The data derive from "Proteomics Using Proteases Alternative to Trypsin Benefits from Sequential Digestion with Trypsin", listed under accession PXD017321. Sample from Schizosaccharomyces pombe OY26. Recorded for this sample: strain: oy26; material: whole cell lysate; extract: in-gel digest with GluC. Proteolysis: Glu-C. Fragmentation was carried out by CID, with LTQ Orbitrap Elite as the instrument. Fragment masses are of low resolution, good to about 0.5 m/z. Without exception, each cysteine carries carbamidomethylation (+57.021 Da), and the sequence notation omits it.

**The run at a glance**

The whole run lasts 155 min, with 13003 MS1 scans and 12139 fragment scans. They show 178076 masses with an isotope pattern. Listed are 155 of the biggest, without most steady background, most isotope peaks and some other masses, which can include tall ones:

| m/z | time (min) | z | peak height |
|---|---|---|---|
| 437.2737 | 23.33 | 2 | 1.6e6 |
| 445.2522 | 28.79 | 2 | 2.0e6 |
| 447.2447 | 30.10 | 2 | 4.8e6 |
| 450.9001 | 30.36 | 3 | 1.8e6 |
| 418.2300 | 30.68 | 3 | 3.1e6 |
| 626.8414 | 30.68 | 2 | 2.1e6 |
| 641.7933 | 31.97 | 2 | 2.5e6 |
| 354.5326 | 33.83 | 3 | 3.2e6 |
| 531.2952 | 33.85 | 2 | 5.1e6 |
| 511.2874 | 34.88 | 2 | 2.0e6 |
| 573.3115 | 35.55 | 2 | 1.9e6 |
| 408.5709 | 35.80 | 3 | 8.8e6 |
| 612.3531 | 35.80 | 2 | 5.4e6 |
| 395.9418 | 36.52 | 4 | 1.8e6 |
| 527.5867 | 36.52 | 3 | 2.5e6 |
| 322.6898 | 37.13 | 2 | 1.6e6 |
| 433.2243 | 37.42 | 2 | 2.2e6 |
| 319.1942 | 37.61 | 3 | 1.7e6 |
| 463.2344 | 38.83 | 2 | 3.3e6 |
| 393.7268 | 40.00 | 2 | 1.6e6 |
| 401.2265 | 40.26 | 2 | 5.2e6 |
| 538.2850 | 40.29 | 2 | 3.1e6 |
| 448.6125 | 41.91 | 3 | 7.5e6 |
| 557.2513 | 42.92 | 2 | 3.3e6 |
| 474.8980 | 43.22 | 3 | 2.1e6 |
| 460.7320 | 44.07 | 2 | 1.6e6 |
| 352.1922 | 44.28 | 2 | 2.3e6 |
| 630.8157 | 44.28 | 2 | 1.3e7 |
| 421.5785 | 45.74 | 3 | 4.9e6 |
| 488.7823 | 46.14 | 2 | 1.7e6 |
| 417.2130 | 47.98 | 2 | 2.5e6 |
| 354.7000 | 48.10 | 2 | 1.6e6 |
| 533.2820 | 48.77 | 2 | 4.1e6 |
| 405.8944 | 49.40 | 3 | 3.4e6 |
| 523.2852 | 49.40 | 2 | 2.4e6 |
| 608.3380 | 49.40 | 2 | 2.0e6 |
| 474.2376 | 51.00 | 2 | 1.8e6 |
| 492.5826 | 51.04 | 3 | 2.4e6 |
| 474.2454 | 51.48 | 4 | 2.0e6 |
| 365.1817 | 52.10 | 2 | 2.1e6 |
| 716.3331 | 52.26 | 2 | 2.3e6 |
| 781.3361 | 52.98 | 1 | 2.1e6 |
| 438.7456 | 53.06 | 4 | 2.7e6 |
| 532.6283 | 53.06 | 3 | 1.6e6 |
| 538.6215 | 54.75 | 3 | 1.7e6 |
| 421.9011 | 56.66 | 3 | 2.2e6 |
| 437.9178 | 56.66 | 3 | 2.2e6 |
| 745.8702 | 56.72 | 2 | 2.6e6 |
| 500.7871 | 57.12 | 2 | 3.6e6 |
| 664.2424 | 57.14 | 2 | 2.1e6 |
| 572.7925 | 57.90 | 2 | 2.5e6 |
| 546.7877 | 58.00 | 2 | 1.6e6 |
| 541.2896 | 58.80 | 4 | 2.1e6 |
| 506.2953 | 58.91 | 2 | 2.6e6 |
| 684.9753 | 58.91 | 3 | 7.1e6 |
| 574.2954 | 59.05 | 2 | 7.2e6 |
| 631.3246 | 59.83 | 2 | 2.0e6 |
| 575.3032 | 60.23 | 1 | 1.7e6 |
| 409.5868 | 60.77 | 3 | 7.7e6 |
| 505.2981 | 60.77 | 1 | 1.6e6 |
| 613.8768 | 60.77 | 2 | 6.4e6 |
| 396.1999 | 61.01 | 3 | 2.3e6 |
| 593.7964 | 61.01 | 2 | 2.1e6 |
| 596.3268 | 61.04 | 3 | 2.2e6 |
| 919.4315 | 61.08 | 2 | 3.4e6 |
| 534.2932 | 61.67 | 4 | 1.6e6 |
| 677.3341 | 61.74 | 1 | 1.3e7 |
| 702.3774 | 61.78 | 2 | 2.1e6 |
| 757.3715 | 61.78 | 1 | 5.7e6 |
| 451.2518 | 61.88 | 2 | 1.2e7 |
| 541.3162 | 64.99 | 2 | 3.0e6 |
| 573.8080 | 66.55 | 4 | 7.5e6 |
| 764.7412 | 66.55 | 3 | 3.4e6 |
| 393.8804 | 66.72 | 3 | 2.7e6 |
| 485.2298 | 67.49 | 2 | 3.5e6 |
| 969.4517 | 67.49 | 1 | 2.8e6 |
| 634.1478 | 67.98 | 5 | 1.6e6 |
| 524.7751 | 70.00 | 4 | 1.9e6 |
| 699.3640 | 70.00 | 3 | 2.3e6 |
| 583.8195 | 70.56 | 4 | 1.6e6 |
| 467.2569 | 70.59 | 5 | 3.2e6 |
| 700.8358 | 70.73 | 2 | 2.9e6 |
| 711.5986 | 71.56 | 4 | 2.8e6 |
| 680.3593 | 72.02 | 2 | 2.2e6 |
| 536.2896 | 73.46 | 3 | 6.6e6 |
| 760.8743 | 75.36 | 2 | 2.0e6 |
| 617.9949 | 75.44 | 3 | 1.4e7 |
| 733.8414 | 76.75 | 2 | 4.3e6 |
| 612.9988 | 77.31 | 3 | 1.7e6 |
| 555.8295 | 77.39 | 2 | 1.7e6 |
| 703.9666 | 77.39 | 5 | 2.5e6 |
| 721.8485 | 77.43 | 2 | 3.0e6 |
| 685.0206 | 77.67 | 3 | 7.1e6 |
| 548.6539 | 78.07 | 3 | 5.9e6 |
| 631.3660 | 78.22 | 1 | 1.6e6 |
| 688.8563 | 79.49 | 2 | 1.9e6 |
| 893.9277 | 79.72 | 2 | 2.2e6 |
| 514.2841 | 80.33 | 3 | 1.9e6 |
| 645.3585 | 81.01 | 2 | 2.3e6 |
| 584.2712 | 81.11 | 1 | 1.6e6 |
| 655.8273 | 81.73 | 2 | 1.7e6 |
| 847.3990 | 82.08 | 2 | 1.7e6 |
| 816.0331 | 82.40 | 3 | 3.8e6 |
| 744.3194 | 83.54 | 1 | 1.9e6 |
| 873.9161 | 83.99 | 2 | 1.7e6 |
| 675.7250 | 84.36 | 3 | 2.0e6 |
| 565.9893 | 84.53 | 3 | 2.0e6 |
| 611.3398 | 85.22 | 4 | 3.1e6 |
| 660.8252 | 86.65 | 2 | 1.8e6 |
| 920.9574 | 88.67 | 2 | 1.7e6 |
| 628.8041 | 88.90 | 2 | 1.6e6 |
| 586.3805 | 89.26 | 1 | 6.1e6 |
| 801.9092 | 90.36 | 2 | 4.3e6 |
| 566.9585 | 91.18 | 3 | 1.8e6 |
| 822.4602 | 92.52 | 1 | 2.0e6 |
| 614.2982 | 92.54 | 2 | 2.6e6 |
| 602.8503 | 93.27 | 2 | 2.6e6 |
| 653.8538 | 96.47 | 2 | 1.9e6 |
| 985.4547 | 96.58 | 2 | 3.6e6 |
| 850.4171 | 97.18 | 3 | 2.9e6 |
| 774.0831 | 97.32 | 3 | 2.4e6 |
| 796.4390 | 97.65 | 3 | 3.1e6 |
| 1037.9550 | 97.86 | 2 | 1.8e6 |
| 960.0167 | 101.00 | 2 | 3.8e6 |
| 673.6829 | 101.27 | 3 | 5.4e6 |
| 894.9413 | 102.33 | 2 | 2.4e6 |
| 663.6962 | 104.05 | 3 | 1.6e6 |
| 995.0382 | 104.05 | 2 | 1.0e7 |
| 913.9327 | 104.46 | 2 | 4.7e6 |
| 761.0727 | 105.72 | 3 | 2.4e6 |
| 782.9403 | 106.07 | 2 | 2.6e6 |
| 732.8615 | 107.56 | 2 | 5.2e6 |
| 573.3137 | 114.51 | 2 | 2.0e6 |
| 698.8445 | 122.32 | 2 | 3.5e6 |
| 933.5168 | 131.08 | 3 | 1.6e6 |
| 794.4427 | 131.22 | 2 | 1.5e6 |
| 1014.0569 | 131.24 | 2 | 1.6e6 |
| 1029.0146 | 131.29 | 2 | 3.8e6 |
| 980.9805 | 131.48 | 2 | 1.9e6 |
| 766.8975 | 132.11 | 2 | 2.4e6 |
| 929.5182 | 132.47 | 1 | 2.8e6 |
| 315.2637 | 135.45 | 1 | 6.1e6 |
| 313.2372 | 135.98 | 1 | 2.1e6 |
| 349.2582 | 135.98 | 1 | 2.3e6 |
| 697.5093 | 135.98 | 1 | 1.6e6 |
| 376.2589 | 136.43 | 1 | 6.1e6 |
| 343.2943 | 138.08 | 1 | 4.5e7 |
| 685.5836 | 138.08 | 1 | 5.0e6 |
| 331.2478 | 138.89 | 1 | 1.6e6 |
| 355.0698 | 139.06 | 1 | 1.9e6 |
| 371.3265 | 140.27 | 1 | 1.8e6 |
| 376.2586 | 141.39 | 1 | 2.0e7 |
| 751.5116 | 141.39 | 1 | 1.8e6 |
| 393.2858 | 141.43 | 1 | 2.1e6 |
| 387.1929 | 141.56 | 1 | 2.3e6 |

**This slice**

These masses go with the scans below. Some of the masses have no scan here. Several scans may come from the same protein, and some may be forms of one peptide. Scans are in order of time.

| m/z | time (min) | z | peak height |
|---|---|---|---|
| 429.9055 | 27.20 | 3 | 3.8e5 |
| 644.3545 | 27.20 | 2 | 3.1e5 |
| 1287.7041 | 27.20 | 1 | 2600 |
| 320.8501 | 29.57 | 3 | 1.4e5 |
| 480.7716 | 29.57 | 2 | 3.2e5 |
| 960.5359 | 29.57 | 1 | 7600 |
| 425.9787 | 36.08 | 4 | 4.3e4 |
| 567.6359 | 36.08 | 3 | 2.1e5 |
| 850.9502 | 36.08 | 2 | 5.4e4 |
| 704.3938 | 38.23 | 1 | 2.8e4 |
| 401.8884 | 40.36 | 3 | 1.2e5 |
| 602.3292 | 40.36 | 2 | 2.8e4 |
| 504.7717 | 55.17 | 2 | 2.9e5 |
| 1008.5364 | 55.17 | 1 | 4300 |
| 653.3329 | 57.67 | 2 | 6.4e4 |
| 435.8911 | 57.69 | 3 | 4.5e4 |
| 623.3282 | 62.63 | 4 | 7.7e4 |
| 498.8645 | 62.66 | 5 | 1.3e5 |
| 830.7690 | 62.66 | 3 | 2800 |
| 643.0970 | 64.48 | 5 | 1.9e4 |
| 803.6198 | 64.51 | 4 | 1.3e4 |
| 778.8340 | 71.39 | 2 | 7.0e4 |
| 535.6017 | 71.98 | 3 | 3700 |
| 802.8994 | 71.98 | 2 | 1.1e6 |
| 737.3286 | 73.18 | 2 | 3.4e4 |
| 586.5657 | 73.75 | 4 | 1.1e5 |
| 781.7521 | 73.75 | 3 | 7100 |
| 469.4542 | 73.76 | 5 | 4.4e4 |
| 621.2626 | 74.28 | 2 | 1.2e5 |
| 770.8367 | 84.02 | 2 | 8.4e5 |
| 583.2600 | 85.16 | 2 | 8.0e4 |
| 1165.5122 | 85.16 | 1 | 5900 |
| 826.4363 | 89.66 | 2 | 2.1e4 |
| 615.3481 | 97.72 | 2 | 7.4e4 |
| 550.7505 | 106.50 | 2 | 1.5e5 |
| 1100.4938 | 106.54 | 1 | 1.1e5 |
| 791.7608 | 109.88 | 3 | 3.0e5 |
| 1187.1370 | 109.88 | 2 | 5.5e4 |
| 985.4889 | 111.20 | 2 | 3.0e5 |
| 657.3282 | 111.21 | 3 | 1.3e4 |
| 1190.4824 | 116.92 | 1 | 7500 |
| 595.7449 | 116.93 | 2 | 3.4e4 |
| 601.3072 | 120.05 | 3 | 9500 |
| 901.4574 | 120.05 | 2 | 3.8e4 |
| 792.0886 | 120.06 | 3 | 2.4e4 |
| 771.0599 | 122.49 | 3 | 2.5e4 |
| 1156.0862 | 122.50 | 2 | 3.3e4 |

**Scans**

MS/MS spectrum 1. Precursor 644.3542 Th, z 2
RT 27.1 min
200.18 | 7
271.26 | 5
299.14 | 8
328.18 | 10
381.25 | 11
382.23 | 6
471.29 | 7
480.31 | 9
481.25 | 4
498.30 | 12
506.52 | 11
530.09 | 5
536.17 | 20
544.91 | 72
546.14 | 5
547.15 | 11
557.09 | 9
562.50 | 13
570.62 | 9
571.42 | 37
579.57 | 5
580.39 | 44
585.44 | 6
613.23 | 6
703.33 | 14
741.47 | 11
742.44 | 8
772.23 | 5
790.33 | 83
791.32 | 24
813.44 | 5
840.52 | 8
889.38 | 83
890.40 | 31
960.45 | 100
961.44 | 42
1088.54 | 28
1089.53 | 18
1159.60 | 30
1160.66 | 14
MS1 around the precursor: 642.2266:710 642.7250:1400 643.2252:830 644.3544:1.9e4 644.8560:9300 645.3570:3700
Fragment assignments: 547.15: y5, 703.33: y6, 790.33: y7, 889.38: y8, 960.45: y9, 1088.54: y10, 544.91: y10^2, 1159.60: y11, 580.39: y11^2, 200.18: b2, 328.18: b3, 498.30: b5, 585.44: b6, 741.47: b7, 840.52: b8, 506.52: b10^2, 530.09: y5-NH3, 772.23: y7-H2O, 381.25: b4-H2O, 480.31: b5-H2O, 791.32: y7 isotope, 890.40: y8 isotope, 961.44: y9 isotope, 1089.53: y10 isotope, 1160.66: y11 isotope
Candidate: KAKAVSRVGNEE (99%)
Protein: Uncharacterized hydrolase C25B8.12c (SPAC25B8.12c, Q9UTA6)

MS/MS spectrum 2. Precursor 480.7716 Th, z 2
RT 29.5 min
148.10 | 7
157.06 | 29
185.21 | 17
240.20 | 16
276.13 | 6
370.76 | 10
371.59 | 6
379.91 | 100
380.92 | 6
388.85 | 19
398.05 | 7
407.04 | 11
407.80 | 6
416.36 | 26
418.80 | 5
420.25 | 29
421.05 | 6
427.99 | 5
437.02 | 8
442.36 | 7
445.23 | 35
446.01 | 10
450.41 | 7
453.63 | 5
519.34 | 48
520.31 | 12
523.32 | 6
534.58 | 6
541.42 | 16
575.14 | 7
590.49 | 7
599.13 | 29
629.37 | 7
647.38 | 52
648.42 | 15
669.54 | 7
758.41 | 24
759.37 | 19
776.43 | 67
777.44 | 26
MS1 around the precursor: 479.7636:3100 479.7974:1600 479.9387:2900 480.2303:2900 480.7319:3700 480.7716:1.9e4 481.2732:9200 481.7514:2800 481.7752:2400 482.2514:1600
Fragment assignments: 148.10: y1, 420.25: y4, 519.34: y5, 647.38: y6, 776.43: y7, 388.85: y7^2, 445.23: y8^2, 185.21: b2, 442.36: b4, 541.42: b5, 669.54: b6, 629.37: y6-H2O, 758.41: y7-H2O, 379.91: y7-H2O^2, 523.32: b5-H2O, 157.06: a2, 421.05: y4 isotope, 520.31: y5 isotope, 648.42: y6 isotope, 777.44: y7 isotope
Candidate: AIEKVKSGE (99%)
Protein: Uncharacterized hydrolase C25B8.12c (SPAC25B8.12c, Q9UTA6)

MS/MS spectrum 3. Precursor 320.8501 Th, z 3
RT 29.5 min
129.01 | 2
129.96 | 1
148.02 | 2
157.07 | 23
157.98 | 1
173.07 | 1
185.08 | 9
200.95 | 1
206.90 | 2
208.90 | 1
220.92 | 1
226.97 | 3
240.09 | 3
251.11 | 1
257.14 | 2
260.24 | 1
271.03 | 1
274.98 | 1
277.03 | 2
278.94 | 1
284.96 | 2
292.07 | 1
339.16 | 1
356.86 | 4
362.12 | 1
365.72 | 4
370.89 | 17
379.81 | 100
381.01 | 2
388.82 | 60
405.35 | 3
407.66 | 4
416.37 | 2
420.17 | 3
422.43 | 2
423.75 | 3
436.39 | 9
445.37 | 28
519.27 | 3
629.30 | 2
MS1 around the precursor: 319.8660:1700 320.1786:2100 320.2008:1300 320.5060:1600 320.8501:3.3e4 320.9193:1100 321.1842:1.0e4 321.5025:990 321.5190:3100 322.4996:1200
Same neutral mass as scan 2, at another charge and at about the same time. Shared peaks include scan 2's b2, y4, y5, y7^2 and y8^2.
Fragment assignments: 420.17: y4, 519.27: y5, 388.82: y7^2, 445.37: y8^2, 185.08: b2, 379.81: y7-H2O^2, 436.39: y8-H2O^2, 157.07: a2
Candidate: AIEKVKSGE (99%)
Protein: Uncharacterized hydrolase C25B8.12c (SPAC25B8.12c, Q9UTA6)

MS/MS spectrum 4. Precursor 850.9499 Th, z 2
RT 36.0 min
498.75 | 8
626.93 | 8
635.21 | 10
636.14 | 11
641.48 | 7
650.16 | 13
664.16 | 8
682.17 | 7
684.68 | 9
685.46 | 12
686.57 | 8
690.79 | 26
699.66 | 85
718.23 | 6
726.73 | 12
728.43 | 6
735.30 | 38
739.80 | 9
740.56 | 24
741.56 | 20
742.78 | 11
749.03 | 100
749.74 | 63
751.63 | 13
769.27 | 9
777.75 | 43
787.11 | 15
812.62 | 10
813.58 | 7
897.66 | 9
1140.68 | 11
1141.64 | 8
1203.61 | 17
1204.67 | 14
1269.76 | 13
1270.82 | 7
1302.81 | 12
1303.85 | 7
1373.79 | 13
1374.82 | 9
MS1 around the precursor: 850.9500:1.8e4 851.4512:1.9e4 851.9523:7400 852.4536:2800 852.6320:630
Against scan 1, this peptide measures about 413.19 Da heavier. The peaks in common include scan 1's b7. Moved by the same mass, divided by the ion's charge: scan 1's y7 to 1203.61 (y12 here), y8 to 1302.81 (y13 here), y9 to 1373.79 (y14 here), y10^2 to 751.63 (y15^2 here), y11^2 to 787.11 (y16^2 here).
Fragment assignments: 1203.61: y12, 1302.81: y13, 1373.79: y14, 751.63: y15^2, 787.11: y16^2, 741.56: b7, 897.66: b9, 1140.68: b11, 1269.76: b12, 664.16: b13^2, 699.66: b14^2, 749.03: b15^2, 777.75: b16^2, 812.62: a8, 1141.64: b11 isotope, 1204.67: y12 isotope, 1270.82: b12 isotope, 1303.85: y13 isotope, 1374.82: y14 isotope
Candidate: KAKAVSRVGNEEGAVGE (99%)
Protein: Uncharacterized hydrolase C25B8.12c (SPAC25B8.12c, Q9UTA6)

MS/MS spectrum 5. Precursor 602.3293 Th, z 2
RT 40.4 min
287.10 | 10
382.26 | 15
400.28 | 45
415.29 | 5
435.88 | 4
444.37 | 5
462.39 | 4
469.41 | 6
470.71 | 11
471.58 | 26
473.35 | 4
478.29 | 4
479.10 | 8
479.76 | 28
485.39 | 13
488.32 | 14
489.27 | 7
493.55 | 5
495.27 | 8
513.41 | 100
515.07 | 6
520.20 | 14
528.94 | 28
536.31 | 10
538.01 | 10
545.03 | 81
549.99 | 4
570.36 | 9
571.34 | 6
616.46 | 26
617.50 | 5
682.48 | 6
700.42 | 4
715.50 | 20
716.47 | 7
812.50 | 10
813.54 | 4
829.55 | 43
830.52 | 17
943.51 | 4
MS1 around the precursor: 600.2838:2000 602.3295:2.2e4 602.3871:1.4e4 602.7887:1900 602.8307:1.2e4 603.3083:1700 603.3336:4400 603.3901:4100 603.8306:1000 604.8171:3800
Fragment assignments: 488.32: y4, 616.46: y5, 715.50: y6, 829.55: y7, 415.29: y7^2, 545.03: y9^2, 489.27: b4, 716.47: b6, 528.94: b9^2, 812.50: y7-NH3, 570.36: b5-H2O, 617.50: y5 isotope, 813.54: y7-NH3 isotope, 830.52: y7 isotope
Candidate: DMKNVKRLAE (99%)
Protein: Uncharacterized hydrolase C25B8.12c (SPAC25B8.12c, Q9UTA6)

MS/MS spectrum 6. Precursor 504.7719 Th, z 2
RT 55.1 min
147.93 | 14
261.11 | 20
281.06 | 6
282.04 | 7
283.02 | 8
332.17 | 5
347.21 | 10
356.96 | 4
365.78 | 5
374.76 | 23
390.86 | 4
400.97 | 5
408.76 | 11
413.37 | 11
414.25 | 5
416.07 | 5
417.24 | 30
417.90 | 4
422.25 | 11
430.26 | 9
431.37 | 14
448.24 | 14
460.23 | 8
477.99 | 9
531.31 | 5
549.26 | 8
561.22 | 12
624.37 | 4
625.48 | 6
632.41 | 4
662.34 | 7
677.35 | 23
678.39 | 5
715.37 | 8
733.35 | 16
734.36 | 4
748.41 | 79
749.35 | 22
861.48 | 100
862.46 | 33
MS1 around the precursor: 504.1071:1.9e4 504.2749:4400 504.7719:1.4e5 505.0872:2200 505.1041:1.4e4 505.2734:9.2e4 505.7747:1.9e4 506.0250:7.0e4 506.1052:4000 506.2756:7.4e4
Fragment assignments: 147.93: y1, 261.11: y2, 332.17: y3, 460.23: y4, 561.22: y5, 662.34: y6, 733.35: y7, 347.21: b3, 448.24: b4, 549.26: b5, 677.35: b6, 748.41: b7, 374.76: b7^2, 861.48: b8, 431.37: b8^2, 715.37: y7-H2O, 430.26: b4-H2O, 531.31: b5-H2O, 678.39: b6 isotope, 734.36: y7 isotope, 749.35: b7 isotope, 862.46: b8 isotope
Candidate: KFATTQALE (99%)
Protein: Uncharacterized hydrolase C25B8.12c (SPAC25B8.12c, Q9UTA6)

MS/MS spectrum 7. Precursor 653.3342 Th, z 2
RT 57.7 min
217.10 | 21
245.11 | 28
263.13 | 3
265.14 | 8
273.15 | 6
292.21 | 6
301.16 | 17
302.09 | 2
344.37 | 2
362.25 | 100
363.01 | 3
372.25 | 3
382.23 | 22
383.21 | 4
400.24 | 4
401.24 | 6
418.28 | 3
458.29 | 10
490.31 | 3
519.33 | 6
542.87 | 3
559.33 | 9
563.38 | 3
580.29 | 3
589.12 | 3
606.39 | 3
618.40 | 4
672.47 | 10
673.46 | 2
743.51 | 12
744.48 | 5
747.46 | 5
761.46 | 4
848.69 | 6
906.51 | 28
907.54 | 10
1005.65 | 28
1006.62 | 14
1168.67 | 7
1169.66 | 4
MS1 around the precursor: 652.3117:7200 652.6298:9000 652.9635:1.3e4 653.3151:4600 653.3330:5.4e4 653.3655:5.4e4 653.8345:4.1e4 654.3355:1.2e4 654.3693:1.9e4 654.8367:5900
Fragment assignments: 458.29: y4, 559.33: y5, 672.47: y6, 743.51: y7, 906.51: y8, 1005.65: y9, 1168.67: y10, 301.16: b2, 400.24: b3, 563.38: b4, 747.46: b6, 344.37: y3-NH3, 382.23: b3-H2O, 273.15: a2, 606.39: a5, 673.46: y6 isotope, 744.48: y7 isotope, 907.54: y8 isotope, 1006.62: y9 isotope, 1169.66: y10 isotope
Candidate: HYVYALTPGRE (99%)
Protein: Uncharacterized hydrolase C25B8.12c (SPAC25B8.12c, Q9UTA6)

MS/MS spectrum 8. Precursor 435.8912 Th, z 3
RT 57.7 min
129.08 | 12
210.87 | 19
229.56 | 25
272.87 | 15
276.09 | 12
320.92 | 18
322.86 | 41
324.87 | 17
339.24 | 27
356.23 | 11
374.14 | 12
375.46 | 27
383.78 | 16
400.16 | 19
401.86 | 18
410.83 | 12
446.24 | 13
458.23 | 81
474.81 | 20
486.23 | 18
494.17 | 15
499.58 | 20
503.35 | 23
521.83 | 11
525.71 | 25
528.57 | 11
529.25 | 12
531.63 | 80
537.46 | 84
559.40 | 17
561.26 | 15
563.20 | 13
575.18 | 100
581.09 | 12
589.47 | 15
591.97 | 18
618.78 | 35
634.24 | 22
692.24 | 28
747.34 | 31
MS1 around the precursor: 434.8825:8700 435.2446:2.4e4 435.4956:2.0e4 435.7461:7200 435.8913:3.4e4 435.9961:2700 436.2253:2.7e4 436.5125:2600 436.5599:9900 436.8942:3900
Same neutral mass as scan 7, in a different charge state and at about the same time. The peaks in common include that scan's b3, b4, b6, y4 and y5.
Fragment assignments: 458.23: y4, 229.56: y4^2, 559.40: y5, 503.35: y9^2, 400.16: b3, 563.20: b4, 634.24: b5, 747.34: b6, 374.14: b6^2
Candidate: HYVYALTPGRE (99%)
Protein: Uncharacterized hydrolase C25B8.12c (SPAC25B8.12c, Q9UTA6)

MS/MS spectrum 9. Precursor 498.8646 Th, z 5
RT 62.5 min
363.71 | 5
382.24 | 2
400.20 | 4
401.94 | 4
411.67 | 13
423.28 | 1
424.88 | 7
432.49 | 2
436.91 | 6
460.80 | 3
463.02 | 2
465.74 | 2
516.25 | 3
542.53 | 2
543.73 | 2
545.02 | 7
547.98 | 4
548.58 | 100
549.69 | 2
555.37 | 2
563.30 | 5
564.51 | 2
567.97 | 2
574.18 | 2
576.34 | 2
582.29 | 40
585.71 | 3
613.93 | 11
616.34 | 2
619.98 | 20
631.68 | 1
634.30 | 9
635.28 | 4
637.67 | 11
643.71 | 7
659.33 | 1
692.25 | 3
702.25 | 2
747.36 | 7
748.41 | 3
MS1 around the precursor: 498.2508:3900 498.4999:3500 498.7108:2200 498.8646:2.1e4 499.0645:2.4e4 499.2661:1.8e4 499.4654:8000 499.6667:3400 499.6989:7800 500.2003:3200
Compared with scan 7, this peptide measures about 1184.63 Da heavier. The peaks in common include scan 7's b3, b4 and b6.
Fragment assignments: 548.58: y14^3, 582.29: y15^3, 400.20: b3, 563.30: b4, 634.30: b5, 747.36: b6, 613.93: y16-H2O^3, 382.24: b3-H2O, 619.98: y16^3 or b16-H2O^3, 635.28: b5 isotope, 748.41: b6 isotope
Candidate: HYVYALTPGREDMKNVKRLAE (90%)
Protein: Uncharacterized hydrolase C25B8.12c (SPAC25B8.12c, Q9UTA6)

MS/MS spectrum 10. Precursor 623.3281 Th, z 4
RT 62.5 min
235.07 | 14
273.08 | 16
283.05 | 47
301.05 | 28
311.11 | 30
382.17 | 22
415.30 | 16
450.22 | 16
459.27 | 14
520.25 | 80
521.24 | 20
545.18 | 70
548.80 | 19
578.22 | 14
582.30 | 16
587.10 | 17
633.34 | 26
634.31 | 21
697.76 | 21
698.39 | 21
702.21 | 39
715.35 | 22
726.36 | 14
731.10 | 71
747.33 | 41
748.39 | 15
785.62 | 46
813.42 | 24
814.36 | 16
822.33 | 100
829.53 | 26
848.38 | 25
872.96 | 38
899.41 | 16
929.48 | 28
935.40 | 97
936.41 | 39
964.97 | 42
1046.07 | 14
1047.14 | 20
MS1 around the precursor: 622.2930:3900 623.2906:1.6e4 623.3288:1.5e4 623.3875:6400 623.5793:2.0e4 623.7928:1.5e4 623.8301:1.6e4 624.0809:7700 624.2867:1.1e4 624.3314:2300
Compared with scan 5, the neutral mass is about 1286.64 Da heavier. Recurring here: that scan's y6, y7 and y7^2.
Fragment assignments: 715.35: y6, 829.53: y7, 415.30: y7^2, 872.96: y15^2, 582.30: y15^3, 964.97: y17^2, 1046.07: y18^2, 697.76: y18^3, 731.10: y19^3, 301.05: b2, 747.33: b6, 848.38: b7, 702.21: b12^2, 698.39: y6-NH3, 283.05: b2-H2O, 382.17: b3-H2O, 545.18: b4-H2O, 273.08: a2, 822.33: y14^2 or b14-H2O^2, 748.39: b6 isotope
Candidate: HYVYALTPGREDMKNVKRLAE (90%)
Protein: Uncharacterized hydrolase C25B8.12c (SPAC25B8.12c, Q9UTA6)

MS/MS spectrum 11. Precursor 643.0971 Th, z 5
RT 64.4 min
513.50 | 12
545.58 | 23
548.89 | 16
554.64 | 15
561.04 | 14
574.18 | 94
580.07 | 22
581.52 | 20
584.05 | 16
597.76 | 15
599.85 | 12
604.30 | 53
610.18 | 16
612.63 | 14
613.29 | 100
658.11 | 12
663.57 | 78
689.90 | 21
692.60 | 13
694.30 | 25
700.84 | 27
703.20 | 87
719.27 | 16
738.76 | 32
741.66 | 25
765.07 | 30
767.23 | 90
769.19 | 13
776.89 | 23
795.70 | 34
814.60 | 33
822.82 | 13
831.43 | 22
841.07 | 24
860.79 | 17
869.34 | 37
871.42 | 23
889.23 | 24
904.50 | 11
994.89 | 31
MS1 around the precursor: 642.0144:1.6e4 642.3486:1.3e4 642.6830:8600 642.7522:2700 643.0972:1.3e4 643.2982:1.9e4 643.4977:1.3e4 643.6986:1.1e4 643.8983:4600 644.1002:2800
Fragment assignments: 767.23: y15^2, 994.89: y19^2, 663.57: y19^3, 869.34: b16^2, 904.50: b17^2
Candidate: AKKYQTAGFTQPDDQGAEEGPLAHADDHVD (90%)
Protein: Mannan polymerase II complex anp1 subunit (anp1, O74745)

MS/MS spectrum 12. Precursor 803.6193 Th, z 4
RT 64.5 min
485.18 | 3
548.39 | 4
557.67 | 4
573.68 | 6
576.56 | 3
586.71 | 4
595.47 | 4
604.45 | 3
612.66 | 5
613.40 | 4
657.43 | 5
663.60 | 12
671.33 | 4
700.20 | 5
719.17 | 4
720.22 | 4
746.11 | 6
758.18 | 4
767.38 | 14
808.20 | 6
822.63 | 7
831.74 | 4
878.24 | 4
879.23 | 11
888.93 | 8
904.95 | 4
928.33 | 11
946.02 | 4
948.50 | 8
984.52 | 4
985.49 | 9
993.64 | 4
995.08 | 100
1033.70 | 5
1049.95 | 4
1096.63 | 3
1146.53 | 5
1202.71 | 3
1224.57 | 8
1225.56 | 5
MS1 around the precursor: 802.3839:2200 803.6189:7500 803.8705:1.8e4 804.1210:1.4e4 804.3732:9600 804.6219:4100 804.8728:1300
Fragment assignments: 485.18: y4, 671.33: y6, 808.20: y7, 879.23: y8, 1146.53: y11, 946.02: y18^2, 663.60: y19^3, 1096.63: b10, 1224.57: b11, 985.49: y19-H2O^2, 1225.56: b11 isotope
Candidate: AKKYQTAGFTQPDDQGAEEGPLAHADDHVD (90%)
Protein: Mannan polymerase II complex anp1 subunit (anp1, O74745)

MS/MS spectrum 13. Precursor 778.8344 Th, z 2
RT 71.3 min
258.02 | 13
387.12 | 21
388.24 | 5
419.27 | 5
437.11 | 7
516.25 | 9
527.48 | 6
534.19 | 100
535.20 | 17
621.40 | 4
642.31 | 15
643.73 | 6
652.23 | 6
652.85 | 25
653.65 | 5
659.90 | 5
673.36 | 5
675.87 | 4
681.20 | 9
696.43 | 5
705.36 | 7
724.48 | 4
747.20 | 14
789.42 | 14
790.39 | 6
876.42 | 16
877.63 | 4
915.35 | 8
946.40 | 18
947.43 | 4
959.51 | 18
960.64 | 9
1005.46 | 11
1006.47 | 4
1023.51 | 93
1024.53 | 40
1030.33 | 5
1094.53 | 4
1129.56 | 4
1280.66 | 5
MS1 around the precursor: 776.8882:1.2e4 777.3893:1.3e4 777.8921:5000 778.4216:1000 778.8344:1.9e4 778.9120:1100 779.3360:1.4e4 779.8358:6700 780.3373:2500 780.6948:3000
Fragment assignments: 437.11: y3, 534.19: y4, 681.20: y5, 915.35: y7, 1030.33: y8, 1129.56: y9, 527.48: b5, 642.31: b6, 789.42: b7, 876.42: b8, 1023.51: b9, 1280.66: b11, 705.36: b12^2, 419.27: y3-H2O, 516.25: y4-H2O, 1005.46: b9-H2O, 535.20: y4 isotope, 790.39: b7 isotope, 1024.53: b9 isotope
Candidate: IGEKVDFSM(+15.99)PCEE (99%)
Protein: Uncharacterized hydrolase C25B8.12c (SPAC25B8.12c, Q9UTA6)

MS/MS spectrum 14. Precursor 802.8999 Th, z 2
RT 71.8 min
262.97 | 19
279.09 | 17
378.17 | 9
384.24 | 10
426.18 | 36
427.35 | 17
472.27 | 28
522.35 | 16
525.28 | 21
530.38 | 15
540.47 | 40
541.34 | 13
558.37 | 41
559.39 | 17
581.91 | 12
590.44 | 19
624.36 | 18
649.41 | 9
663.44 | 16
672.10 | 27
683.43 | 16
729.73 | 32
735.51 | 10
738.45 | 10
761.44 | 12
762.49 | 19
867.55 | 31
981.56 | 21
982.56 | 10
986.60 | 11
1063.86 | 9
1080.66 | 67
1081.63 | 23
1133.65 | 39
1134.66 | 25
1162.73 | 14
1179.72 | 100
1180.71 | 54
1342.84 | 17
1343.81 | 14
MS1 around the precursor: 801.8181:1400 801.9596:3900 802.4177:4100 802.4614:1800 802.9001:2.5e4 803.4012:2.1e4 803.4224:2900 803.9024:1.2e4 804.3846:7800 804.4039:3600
Fragment assignments: 426.18: y3, 525.28: y4, 624.36: y5, 738.45: y6, 1133.65: y10, 472.27: b5, 683.43: b7, 867.55: b9, 981.56: b10, 1080.66: b11, 1179.72: b12, 590.44: b12^2, 1342.84: b13, 672.10: b13^2, 729.73: b14^2, 1162.73: b12-NH3, 982.56: b10 isotope, 1081.63: b11 isotope, 1134.66: y10 isotope, 1180.71: b12 isotope, 1343.81: b13 isotope
Candidate: ATKGNPNIANVVYDE (99%)
Protein: Uncharacterized hydrolase C25B8.12c (SPAC25B8.12c, Q9UTA6)

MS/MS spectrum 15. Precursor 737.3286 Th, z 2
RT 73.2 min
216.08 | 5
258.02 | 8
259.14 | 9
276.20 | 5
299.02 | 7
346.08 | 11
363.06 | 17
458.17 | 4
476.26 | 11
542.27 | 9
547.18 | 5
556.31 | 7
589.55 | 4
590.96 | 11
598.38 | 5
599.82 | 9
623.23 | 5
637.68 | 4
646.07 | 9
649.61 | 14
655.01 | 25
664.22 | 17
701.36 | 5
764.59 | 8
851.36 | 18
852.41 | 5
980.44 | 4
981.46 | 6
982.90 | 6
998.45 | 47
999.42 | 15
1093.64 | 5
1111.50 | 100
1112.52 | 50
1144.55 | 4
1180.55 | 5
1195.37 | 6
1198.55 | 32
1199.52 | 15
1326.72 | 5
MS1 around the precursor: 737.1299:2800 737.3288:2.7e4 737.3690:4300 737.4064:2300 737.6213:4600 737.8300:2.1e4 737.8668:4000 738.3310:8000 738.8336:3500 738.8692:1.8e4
Fragment assignments: 276.20: y2, 363.06: y3, 476.26: y4, 623.23: y5, 1144.55: y9, 851.36: b7, 998.45: b8, 1111.50: b9, 556.31: b9^2, 1198.55: b10, 599.82: b10^2, 1326.72: b11, 259.14: y2-NH3, 346.08: y3-NH3, 458.17: y4-H2O, 980.44: b8-H2O, 1093.64: b9-H2O, 1180.55: b10-H2O, 590.96: b10-H2O^2, 852.41: b7 isotope, 999.42: b8 isotope, 1112.52: b9 isotope, 1199.52: b10 isotope
Candidate: AEEYRDSFLSQE (99%)
Protein: Uncharacterized zinc transporter P8A3.03 (SPAP8A3.03, Q9UT11)

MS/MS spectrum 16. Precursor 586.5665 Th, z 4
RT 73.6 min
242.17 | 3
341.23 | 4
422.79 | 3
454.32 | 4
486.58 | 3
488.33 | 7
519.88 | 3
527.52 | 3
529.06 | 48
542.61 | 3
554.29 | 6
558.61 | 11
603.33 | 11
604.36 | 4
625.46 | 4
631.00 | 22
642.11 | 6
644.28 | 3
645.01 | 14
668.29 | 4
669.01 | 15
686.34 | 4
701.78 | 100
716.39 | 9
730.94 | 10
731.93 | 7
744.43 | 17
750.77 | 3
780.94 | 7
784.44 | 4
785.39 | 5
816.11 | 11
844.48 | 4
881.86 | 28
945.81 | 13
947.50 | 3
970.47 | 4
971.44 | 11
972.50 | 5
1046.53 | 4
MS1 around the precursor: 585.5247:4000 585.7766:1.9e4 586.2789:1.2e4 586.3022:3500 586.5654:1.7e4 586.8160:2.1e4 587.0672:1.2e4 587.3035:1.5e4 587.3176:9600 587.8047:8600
Fragment assignments: 488.33: y4, 603.33: y5, 716.39: y6, 844.48: y7, 422.79: y7^2, 529.06: y9^2, 730.94: y12^2, 816.11: y14^2, 881.86: y15^2, 945.81: y16^2, 631.00: y16^3, 701.78: y18^3, 744.43: y19^3, 242.17: b2, 341.23: b3, 454.32: b4, 784.44: b7, 644.28: b11^2, 604.36: y5 isotope
Candidate: IKVIKMAVCEDPDKLDVVRD (99%)
Protein: Uncharacterized hydrolase C25B8.12c (SPAC25B8.12c, Q9UTA6)

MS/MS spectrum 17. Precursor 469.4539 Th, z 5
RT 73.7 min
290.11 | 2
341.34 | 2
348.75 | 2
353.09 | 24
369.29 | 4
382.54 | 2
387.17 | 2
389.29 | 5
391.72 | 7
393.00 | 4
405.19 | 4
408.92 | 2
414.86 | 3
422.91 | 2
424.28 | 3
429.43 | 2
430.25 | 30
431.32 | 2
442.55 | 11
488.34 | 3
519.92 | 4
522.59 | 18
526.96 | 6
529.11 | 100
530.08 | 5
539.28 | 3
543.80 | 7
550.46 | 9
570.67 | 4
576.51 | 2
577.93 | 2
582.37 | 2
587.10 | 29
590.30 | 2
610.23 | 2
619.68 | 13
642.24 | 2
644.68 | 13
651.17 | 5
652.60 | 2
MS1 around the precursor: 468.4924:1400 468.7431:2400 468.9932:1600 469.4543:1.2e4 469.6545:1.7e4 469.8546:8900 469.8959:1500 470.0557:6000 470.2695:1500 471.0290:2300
The same neutral mass as scan 16, in a different charge state and at about the same time. Shared peaks include that scan's b3, b11^2, y4 and y9^2.
Fragment assignments: 290.11: y2, 389.29: y3, 488.34: y4, 529.11: y9^2, 341.34: b3, 442.55: b8^2, 522.59: b9^2, 587.10: b10^2, 644.68: b11^2, 430.25: b11^3, 619.68: b16^3
Candidate: IKVIKMAVCEDPDKLDVVRD (99%)
Protein: Uncharacterized hydrolase C25B8.12c (SPAC25B8.12c, Q9UTA6)

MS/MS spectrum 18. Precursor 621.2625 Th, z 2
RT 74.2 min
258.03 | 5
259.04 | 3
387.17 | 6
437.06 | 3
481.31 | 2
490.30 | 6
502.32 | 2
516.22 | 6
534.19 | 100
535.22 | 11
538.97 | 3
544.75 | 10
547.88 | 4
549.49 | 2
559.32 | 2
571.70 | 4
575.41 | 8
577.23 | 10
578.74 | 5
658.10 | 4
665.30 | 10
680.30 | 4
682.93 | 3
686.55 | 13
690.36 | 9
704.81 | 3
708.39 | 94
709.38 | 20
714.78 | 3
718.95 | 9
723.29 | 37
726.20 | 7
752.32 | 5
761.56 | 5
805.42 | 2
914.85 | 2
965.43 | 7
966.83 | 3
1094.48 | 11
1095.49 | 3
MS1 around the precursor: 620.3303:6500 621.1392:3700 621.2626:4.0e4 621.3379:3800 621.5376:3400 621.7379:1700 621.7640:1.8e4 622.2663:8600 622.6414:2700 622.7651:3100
Against scan 13, this peptide measures about 315.14 Da lighter. Recurring here: scan 13's y3 and y4. Shifted by that mass: scan 13's b9 to 708.39 (b6 here), b11 to 965.43 (b8 here).
Fragment assignments: 437.06: y3, 534.19: y4, 665.30: y5, 752.32: y6, 490.30: b4, 577.23: b5, 708.39: b6, 805.42: b7, 965.43: b8, 1094.48: b9, 516.22: y4-H2O, 559.32: b5-H2O, 690.36: b6-H2O, 535.22: y4 isotope, 709.38: b6 isotope
Candidate: KVDFSMPCEE (99%)
Protein: Uncharacterized hydrolase C25B8.12c (SPAC25B8.12c, Q9UTA6)

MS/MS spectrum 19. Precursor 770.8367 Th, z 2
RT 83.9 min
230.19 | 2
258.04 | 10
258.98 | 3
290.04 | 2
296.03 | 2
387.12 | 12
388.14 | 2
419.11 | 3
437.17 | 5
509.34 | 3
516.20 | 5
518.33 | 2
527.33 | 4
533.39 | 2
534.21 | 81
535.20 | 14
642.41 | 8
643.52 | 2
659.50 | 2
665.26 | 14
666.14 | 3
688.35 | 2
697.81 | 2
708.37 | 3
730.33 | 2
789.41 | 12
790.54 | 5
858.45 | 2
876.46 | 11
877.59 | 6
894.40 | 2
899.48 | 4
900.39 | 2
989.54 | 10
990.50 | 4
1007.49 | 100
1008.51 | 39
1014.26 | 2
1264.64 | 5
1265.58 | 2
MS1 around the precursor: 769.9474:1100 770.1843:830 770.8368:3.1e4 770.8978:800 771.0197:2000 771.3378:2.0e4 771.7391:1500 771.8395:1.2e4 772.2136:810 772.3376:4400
Against scan 13, this peptide measures about 16.00 Da lighter. Shared peaks include scan 13's b5, b6, b7, b8, y3 and y4. Moved by the same mass: scan 13's b9 to 1007.49, b11 to 1264.64, y5 to 665.26, y7 to 899.48, y8 to 1014.26.
Fragment assignments: 437.17: y3, 534.21: y4, 665.26: y5, 899.48: y7, 1014.26: y8, 527.33: b5, 642.41: b6, 789.41: b7, 876.46: b8, 1007.49: b9, 1264.64: b11, 419.11: y3-H2O, 516.20: y4-H2O, 509.34: b5-H2O, 858.45: b8-H2O, 989.54: b9-H2O, 535.20: y4 isotope, 643.52: b6 isotope, 666.14: y5 isotope, 790.54: b7 isotope, 877.59: b8 isotope, 900.39: y7 isotope, 1008.51: b9 isotope, 1265.58: b11 isotope
Candidate: IGEKVDFSMPCEE (99%)
Protein: Uncharacterized hydrolase C25B8.12c (SPAC25B8.12c, Q9UTA6)

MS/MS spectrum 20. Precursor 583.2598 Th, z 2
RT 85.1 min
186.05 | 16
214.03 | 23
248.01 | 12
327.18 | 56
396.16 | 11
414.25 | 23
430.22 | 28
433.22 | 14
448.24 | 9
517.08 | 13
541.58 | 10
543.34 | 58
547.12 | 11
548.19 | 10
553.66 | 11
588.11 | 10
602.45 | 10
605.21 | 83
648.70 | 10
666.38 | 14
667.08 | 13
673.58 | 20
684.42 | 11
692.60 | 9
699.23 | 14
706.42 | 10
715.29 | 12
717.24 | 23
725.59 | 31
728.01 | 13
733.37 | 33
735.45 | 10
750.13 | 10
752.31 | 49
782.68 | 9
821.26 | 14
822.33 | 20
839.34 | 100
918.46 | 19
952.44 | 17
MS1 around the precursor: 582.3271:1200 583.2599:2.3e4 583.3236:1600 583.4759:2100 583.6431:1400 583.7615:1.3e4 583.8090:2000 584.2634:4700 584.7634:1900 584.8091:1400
Fragment assignments: 248.01: y2, 433.22: y4, 548.19: y5, 605.21: y6, 752.31: y7, 839.34: y8, 952.44: y9, 214.03: b2, 327.18: b3, 414.25: b4, 733.37: b7, 918.46: b9, 822.33: y8-NH3, 396.16: b4-H2O, 543.34: b5-H2O, 715.29: b7-H2O, 186.05: a2
Candidate: NVISFGDGQND (99%)
Protein: Uncharacterized hydrolase C25B8.12c (SPAC25B8.12c, Q9UTA6)

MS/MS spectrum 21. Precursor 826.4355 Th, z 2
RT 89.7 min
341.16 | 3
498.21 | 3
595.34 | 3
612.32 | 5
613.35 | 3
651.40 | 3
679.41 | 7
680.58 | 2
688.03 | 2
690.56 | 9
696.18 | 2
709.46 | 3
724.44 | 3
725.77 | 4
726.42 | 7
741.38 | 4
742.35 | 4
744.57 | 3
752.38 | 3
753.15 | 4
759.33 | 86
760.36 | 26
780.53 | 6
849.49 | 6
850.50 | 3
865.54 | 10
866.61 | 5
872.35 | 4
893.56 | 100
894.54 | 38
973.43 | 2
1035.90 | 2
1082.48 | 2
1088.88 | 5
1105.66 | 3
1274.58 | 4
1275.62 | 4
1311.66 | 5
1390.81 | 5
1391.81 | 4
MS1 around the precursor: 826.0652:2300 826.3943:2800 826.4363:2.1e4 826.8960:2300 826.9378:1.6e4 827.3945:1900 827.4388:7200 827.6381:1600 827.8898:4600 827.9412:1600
Fragment assignments: 759.33: y7, 872.35: y8, 973.43: y9, 1311.66: y13, 341.16: b3, 679.41: b7, 780.53: b8, 893.56: b9, 1105.66: b11, 1390.81: b14, 741.38: y7-H2O, 742.35: y7-NH3, 651.40: a7, 865.54: a9, 680.58: b7 isotope, 760.36: y7 isotope, 894.54: b9 isotope, 1391.81: b14 isotope
Candidate: ALRPGAITIPDDGLNE (90%)
Protein: Pre-mRNA-splicing factor brr2 (brr2, Q9UT24)

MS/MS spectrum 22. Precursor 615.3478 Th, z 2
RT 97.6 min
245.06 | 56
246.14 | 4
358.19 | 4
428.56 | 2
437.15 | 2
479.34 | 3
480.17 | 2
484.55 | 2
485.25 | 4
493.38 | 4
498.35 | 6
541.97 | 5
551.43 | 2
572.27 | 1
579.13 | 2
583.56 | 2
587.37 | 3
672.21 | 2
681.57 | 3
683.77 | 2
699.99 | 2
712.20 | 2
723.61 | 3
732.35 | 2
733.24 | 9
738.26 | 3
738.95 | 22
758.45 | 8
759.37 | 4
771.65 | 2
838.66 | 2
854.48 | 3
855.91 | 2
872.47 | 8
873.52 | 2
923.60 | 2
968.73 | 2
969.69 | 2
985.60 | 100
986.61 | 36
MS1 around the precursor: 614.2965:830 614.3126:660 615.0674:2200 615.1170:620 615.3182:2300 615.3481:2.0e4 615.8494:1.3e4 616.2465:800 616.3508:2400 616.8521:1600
Fragment assignments: 245.06: y2, 358.19: y3, 498.35: b4, 758.45: b6, 872.47: b7, 985.60: b8, 493.38: b8^2, 854.48: b7-H2O, 759.37: b6 isotope, 873.52: b7 isotope, 986.61: b8 isotope
Candidate: VLERIFNIPE (99%)
Protein: Uncharacterized hydrolase C25B8.12c (SPAC25B8.12c, Q9UTA6)

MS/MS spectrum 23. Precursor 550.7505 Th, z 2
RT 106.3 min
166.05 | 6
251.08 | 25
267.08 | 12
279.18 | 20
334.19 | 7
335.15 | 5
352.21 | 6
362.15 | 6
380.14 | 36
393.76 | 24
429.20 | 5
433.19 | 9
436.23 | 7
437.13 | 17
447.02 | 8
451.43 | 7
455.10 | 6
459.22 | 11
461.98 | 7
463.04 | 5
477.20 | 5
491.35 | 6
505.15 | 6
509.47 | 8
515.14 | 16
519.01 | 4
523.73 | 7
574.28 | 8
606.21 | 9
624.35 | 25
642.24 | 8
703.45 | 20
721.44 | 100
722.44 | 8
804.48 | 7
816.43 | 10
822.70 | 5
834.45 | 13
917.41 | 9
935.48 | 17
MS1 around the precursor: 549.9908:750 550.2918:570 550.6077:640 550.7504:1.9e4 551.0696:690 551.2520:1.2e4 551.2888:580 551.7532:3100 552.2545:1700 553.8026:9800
Fragment assignments: 166.05: y1, 267.08: y2, 624.35: y5, 721.44: y6, 279.18: b2, 380.14: b3, 477.20: b4, 574.28: b5, 834.45: b7, 935.48: b8, 703.45: y6-H2O, 804.48: y7-H2O, 362.15: b3-H2O, 459.22: b4-H2O, 816.43: b7-H2O, 917.41: b8-H2O, 251.08: a2, 352.21: a3, 722.44: y6 isotope
Candidate: DYTPPPYTF (99%)
Protein: Uncharacterized hydrolase C25B8.12c (SPAC25B8.12c, Q9UTA6)

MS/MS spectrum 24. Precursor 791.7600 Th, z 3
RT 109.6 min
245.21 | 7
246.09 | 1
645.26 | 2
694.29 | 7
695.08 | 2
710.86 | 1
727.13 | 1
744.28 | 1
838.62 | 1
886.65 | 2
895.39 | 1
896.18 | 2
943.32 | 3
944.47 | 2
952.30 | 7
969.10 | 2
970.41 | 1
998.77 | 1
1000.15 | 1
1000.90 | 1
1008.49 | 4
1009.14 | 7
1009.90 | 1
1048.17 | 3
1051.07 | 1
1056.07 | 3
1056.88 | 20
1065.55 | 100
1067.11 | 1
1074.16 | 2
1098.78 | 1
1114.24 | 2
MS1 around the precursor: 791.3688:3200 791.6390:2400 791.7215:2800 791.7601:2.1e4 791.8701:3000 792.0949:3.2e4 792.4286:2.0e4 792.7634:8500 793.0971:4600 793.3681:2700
Fragment assignments: 245.21: y2, 1074.16: y20^2, 952.30: b18^2, 1008.49: b19^2, 1056.07: b20-H2O^2
Candidate: LIPSNSNKGTALQYITSNILPE (90%)
Protein: Uncharacterized hydrolase C25B8.12c (SPAC25B8.12c, Q9UTA6)

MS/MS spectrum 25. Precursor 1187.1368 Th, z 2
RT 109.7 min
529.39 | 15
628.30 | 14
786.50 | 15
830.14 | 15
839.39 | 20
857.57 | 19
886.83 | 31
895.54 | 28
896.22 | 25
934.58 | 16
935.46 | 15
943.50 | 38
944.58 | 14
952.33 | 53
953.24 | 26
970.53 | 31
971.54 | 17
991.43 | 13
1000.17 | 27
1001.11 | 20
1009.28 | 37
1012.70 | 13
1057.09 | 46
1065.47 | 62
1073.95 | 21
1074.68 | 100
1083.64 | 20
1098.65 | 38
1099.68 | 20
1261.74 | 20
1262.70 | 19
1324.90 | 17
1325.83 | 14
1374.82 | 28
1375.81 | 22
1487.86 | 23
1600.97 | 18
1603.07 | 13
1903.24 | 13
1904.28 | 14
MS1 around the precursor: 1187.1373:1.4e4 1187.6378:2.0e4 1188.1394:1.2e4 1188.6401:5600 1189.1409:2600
Fragment assignments: 886.83: y8, 1012.70: b10, 1083.64: b11, 1324.90: b13, 1487.86: b14, 1600.97: b15, 1903.24: b18, 952.33: b18^2, 1325.83: b13 isotope, 1904.28: b18 isotope
Candidate: LIPSNSNKGTALQYITSNILPE (90%)
Protein: Uncharacterized hydrolase C25B8.12c (SPAC25B8.12c, Q9UTA6)

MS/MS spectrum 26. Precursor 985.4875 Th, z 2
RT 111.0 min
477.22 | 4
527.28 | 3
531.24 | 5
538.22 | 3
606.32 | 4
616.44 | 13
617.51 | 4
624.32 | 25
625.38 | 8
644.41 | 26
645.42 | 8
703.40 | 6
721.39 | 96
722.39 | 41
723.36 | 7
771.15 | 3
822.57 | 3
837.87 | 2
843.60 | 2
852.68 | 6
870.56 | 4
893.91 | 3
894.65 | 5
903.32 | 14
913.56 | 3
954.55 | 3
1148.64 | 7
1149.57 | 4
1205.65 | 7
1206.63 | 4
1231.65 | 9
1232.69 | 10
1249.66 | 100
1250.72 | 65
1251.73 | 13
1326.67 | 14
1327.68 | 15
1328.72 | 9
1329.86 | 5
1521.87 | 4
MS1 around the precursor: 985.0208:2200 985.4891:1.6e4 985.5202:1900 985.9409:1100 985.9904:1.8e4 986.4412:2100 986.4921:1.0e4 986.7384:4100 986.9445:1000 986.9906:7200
Relative to scan 23, this peptide measures about 869.47 Da heavier. The peaks in common include scan 23's y5 and y6. Moved by the same mass: scan 23's b2 to 1148.64 (b9 here), b3 to 1249.66 (b10 here).
Fragment assignments: 527.28: y4, 624.32: y5, 721.39: y6, 822.57: y7, 1326.67: y11, 531.24: b4, 644.41: b5, 870.56: b7, 1148.64: b9, 1249.66: b10, 903.32: b15^2, 606.32: y5-H2O, 703.40: y6-H2O, 1231.65: b10-H2O, 1232.69: b10-NH3, 616.44: a5, 625.38: y5 isotope, 645.42: b5 isotope, 722.39: y6 isotope, 1149.57: b9 isotope, 1250.72: b10 isotope, 1327.68: y11 isotope
Candidate: RIFNIPEDYTPPPYTF (99%)
Protein: Uncharacterized hydrolase C25B8.12c (SPAC25B8.12c, Q9UTA6)

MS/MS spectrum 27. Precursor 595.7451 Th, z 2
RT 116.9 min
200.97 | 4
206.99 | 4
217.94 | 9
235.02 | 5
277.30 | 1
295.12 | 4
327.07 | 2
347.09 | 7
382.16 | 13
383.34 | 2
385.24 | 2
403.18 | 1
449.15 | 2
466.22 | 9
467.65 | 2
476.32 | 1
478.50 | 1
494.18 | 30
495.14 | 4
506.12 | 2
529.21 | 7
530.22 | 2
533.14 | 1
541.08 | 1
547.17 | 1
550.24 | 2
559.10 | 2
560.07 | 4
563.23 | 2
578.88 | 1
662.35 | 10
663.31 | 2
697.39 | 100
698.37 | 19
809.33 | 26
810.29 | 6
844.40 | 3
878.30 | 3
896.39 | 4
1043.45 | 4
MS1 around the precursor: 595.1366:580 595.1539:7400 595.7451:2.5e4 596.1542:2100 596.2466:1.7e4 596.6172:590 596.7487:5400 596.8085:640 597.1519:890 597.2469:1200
Fragment assignments: 295.12: y2, 382.16: y3, 529.21: y4, 697.39: y6, 844.40: y7, 217.94: b2, 347.09: b3, 494.18: b4, 662.35: b6, 809.33: b7, 896.39: b8, 1043.45: b9, 200.97: b2-NH3, 878.30: b8-H2O, 466.22: a4, 383.34: y3 isotope, 495.14: b4 isotope, 530.22: y4 isotope, 663.31: b6 isotope, 698.37: y6 isotope, 810.29: b7 isotope
Candidate: GCEFPAFSFE (99%)
Protein: Mannan polymerase II complex anp1 subunit (anp1, O74745)

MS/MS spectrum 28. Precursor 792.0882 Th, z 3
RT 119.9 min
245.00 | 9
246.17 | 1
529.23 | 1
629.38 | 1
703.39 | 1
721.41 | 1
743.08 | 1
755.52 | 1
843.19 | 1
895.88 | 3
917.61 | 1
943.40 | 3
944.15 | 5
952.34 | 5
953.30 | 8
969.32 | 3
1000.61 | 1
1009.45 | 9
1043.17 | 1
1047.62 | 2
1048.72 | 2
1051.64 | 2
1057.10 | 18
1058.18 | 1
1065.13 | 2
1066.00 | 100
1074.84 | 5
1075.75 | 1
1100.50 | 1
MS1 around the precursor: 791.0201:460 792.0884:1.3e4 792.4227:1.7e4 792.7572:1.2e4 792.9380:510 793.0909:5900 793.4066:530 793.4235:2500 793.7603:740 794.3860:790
Fragment assignments: 245.00: y2, 1074.84: y20^2, 895.88: b17^2, 952.34: b18^2, 1009.45: b19^2, 1066.00: b20^2, 943.40: b18-H2O^2
Candidate: LIPSN(+0.98)SNKGTALQYITSNILPE (20%) / LIPSNSN(+0.98)KGTALQYITSNILPE (20%) / LIPSNSNKGTALQYITSN(+0.98)ILPE (10%) / LIPSNSNKGTALQ(+0.98)YITSNILPE (5%) / something else (45%)
Same sequence; the site is what is uncertain.
Protein: Uncharacterized hydrolase C25B8.12c (SPAC25B8.12c, Q9UTA6), if the peptide is right

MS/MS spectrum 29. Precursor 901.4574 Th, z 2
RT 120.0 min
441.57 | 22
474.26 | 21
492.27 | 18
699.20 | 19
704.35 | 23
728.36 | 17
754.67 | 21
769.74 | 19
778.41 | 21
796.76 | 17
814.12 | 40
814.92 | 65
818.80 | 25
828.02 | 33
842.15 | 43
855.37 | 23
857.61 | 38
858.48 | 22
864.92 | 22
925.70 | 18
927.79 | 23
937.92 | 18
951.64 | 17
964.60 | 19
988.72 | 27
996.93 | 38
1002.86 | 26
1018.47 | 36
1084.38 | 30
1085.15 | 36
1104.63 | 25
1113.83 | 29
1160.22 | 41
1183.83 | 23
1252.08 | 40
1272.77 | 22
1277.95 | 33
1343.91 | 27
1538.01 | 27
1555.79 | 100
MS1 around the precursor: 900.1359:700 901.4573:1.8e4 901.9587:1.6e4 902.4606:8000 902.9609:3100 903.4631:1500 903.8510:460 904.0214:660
Fragment assignments: 818.80: y7, 988.72: y9, 927.79: b9, 1113.83: b11, 1343.91: b13, 1555.79: b15, 441.57: y4-H2O, 796.76: b8-H2O, 1538.01: b15-H2O
Candidate: TALQLADTLGEDDVIVE (90%)
Protein: Mannan polymerase II complex anp1 subunit (anp1, O74745)

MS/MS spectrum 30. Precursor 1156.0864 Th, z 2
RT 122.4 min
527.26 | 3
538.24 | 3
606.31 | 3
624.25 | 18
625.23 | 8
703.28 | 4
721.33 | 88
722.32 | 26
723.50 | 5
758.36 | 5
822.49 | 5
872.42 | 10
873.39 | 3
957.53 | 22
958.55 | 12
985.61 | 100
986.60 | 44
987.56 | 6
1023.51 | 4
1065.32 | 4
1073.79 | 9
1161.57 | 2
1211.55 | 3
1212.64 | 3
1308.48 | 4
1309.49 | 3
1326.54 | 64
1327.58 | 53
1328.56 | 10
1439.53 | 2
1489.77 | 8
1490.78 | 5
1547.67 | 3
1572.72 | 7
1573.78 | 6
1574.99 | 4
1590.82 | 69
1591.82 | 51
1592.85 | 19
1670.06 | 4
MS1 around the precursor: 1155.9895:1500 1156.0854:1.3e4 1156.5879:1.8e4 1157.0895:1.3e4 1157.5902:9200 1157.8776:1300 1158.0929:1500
Against scan 26, this peptide measures about 341.20 Da heavier. The peaks in common include scan 26's y4, y5, y6, y7 and y11. Shifted by that mass, divided by the ion's charge: scan 26's b4 to 872.42 (b7 here), b5 to 985.61 (b8 here), b9 to 1489.77 (b12 here), b10 to 1590.82 (b13 here), b15^2 to 1073.79 (b18^2 here).
Fragment assignments: 527.26: y4, 624.25: y5, 721.33: y6, 822.49: y7, 1326.54: y11, 1439.53: y12, 758.36: b6, 872.42: b7, 985.61: b8, 1489.77: b12, 1590.82: b13, 1073.79: b18^2, 703.28: y6-H2O, 1308.48: y11-H2O, 1572.72: b13-H2O, 957.53: a8, 625.23: y5 isotope, 722.32: y6 isotope, 873.39: b7 isotope, 986.60: b8 isotope, 1309.49: y11-H2O isotope, 1327.58: y11 isotope, 1490.78: b12 isotope, 1591.82: b13 isotope
Candidate: VLERIFNIPEDYTPPPYTF (99%)
Protein: Uncharacterized hydrolase C25B8.12c (SPAC25B8.12c, Q9UTA6)

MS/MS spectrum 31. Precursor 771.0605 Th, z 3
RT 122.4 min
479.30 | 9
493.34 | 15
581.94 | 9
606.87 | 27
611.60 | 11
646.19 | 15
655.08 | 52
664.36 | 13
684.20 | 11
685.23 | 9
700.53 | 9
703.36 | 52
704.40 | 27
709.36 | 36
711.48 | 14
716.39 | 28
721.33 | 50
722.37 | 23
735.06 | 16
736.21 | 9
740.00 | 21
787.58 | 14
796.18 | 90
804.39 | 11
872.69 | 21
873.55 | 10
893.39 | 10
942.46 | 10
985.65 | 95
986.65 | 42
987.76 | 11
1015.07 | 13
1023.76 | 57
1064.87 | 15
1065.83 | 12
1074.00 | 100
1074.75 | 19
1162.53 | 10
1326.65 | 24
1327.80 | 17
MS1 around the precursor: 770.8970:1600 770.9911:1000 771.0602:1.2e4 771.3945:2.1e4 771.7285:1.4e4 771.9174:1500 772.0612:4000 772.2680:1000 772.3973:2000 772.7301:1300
Same neutral mass as scan 30, in a different charge state and at about the same time. Recurring here: that scan's b7, b18^2 and y6.
Fragment assignments: 721.33: y6, 611.60: b5, 872.69: b7, 493.34: b8^2, 796.18: b13^2, 893.39: b15^2, 1074.00: b18^2, 703.36: y6-H2O, 804.39: y7-H2O, 1326.65: y11 or b11, 704.40: y6-H2O isotope, 722.37: y6 isotope, 873.55: b7 isotope
Candidate: VLERIFNIPEDYTPPPYTF (90%)
Protein: Uncharacterized hydrolase C25B8.12c (SPAC25B8.12c, Q9UTA6)

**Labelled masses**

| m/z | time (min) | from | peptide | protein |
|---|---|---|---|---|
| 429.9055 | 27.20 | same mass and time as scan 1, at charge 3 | KAKAVSRVGNEE | SPAC25B8.12c |
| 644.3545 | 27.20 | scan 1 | KAKAVSRVGNEE | SPAC25B8.12c |
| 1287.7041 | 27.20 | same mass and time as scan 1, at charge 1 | KAKAVSRVGNEE | SPAC25B8.12c |
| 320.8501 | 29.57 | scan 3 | AIEKVKSGE | SPAC25B8.12c |
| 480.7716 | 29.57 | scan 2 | AIEKVKSGE | SPAC25B8.12c |
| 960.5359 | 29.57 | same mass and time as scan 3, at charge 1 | AIEKVKSGE | SPAC25B8.12c |
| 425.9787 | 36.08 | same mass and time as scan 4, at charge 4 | KAKAVSRVGNEEGAVGE | SPAC25B8.12c |
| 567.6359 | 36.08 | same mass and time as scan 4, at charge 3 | KAKAVSRVGNEEGAVGE | SPAC25B8.12c |
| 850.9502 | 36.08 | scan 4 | KAKAVSRVGNEEGAVGE | SPAC25B8.12c |
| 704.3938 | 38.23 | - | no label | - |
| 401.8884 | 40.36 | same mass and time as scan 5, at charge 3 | DMKNVKRLAE | SPAC25B8.12c |
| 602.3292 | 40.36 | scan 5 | DMKNVKRLAE | SPAC25B8.12c |
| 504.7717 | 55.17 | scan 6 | KFATTQALE | SPAC25B8.12c |
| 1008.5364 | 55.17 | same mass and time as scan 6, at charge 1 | KFATTQALE | SPAC25B8.12c |
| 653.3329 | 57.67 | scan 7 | HYVYALTPGRE | SPAC25B8.12c |
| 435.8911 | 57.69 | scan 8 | HYVYALTPGRE | SPAC25B8.12c |
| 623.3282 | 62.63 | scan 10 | HYVYALTPGREDMKNVKRLAE | SPAC25B8.12c |
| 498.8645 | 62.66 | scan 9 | HYVYALTPGREDMKNVKRLAE | SPAC25B8.12c |
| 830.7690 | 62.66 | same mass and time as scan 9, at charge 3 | HYVYALTPGREDMKNVKRLAE | SPAC25B8.12c |
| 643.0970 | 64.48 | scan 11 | AKKYQTAGFTQPDDQGAEEGPLAHADDHVD | anp1 |
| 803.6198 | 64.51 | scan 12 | AKKYQTAGFTQPDDQGAEEGPLAHADDHVD | anp1 |
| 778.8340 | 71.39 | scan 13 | IGEKVDFSM(+15.99)PCEE | SPAC25B8.12c |
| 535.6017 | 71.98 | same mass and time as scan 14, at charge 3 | ATKGNPNIANVVYDE | SPAC25B8.12c |
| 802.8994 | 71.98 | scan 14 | ATKGNPNIANVVYDE | SPAC25B8.12c |
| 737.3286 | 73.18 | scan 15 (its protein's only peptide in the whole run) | AEEYRDSFLSQE | SPAP8A3.03 (rests on one peptide) |
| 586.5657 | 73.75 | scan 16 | IKVIKMAVCEDPDKLDVVRD | SPAC25B8.12c |
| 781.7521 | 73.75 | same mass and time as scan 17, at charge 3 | IKVIKMAVCEDPDKLDVVRD | SPAC25B8.12c |
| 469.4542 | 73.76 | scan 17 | IKVIKMAVCEDPDKLDVVRD | SPAC25B8.12c |
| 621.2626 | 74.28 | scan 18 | KVDFSMPCEE | SPAC25B8.12c |
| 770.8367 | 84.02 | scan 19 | IGEKVDFSMPCEE | SPAC25B8.12c |
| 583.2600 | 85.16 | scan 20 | NVISFGDGQND | SPAC25B8.12c |
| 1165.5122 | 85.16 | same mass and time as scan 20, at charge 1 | NVISFGDGQND | SPAC25B8.12c |
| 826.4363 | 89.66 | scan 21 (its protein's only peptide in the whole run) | ALRPGAITIPDDGLNE | brr2 (rests on one peptide) |
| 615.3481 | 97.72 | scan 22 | VLERIFNIPE | SPAC25B8.12c |
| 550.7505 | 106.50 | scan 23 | DYTPPPYTF | SPAC25B8.12c |
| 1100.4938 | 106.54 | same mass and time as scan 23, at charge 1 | DYTPPPYTF | SPAC25B8.12c |
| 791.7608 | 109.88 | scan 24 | LIPSNSNKGTALQYITSNILPE | SPAC25B8.12c |
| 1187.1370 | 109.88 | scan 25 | LIPSNSNKGTALQYITSNILPE | SPAC25B8.12c |
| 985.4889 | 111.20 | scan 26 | RIFNIPEDYTPPPYTF | SPAC25B8.12c |
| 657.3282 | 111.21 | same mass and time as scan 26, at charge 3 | RIFNIPEDYTPPPYTF | SPAC25B8.12c |
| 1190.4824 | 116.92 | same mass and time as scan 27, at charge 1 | GCEFPAFSFE | anp1 |
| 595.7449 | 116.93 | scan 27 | GCEFPAFSFE | anp1 |
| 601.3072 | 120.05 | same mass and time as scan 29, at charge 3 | TALQLADTLGEDDVIVE | anp1 |
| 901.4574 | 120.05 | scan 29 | TALQLADTLGEDDVIVE | anp1 |
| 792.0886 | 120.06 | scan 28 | LIPSN(+0.98)SNKGTALQYITSNILPE (only a guess) | SPAC25B8.12c, if the peptide is right |
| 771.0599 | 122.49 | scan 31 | VLERIFNIPEDYTPPPYTF | SPAC25B8.12c |
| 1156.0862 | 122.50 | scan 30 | VLERIFNIPEDYTPPPYTF | SPAC25B8.12c |

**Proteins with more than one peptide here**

- Scans 1, 2, 3, 4, 5, 6, 7, 8, 9, 10, 13, 14, 16, 17, 18, 19, 20, 22, 23, 24, 25, 26, 30 and 31: 17 peptides of Uncharacterized hydrolase C25B8.12c (SPAC25B8.12c, Q9UTA6). These scans cover residues 110-187, 196-204, 209-230, 235-245 and 268-303 of its 303 residues. Scan 28 may belong here too.
- Scans 11, 12, 27 and 29: 3 peptides of Mannan polymerase II complex anp1 subunit (anp1, O74745). These scans cover residues 271-287, 333-342 and 401-430 of its 430 residues.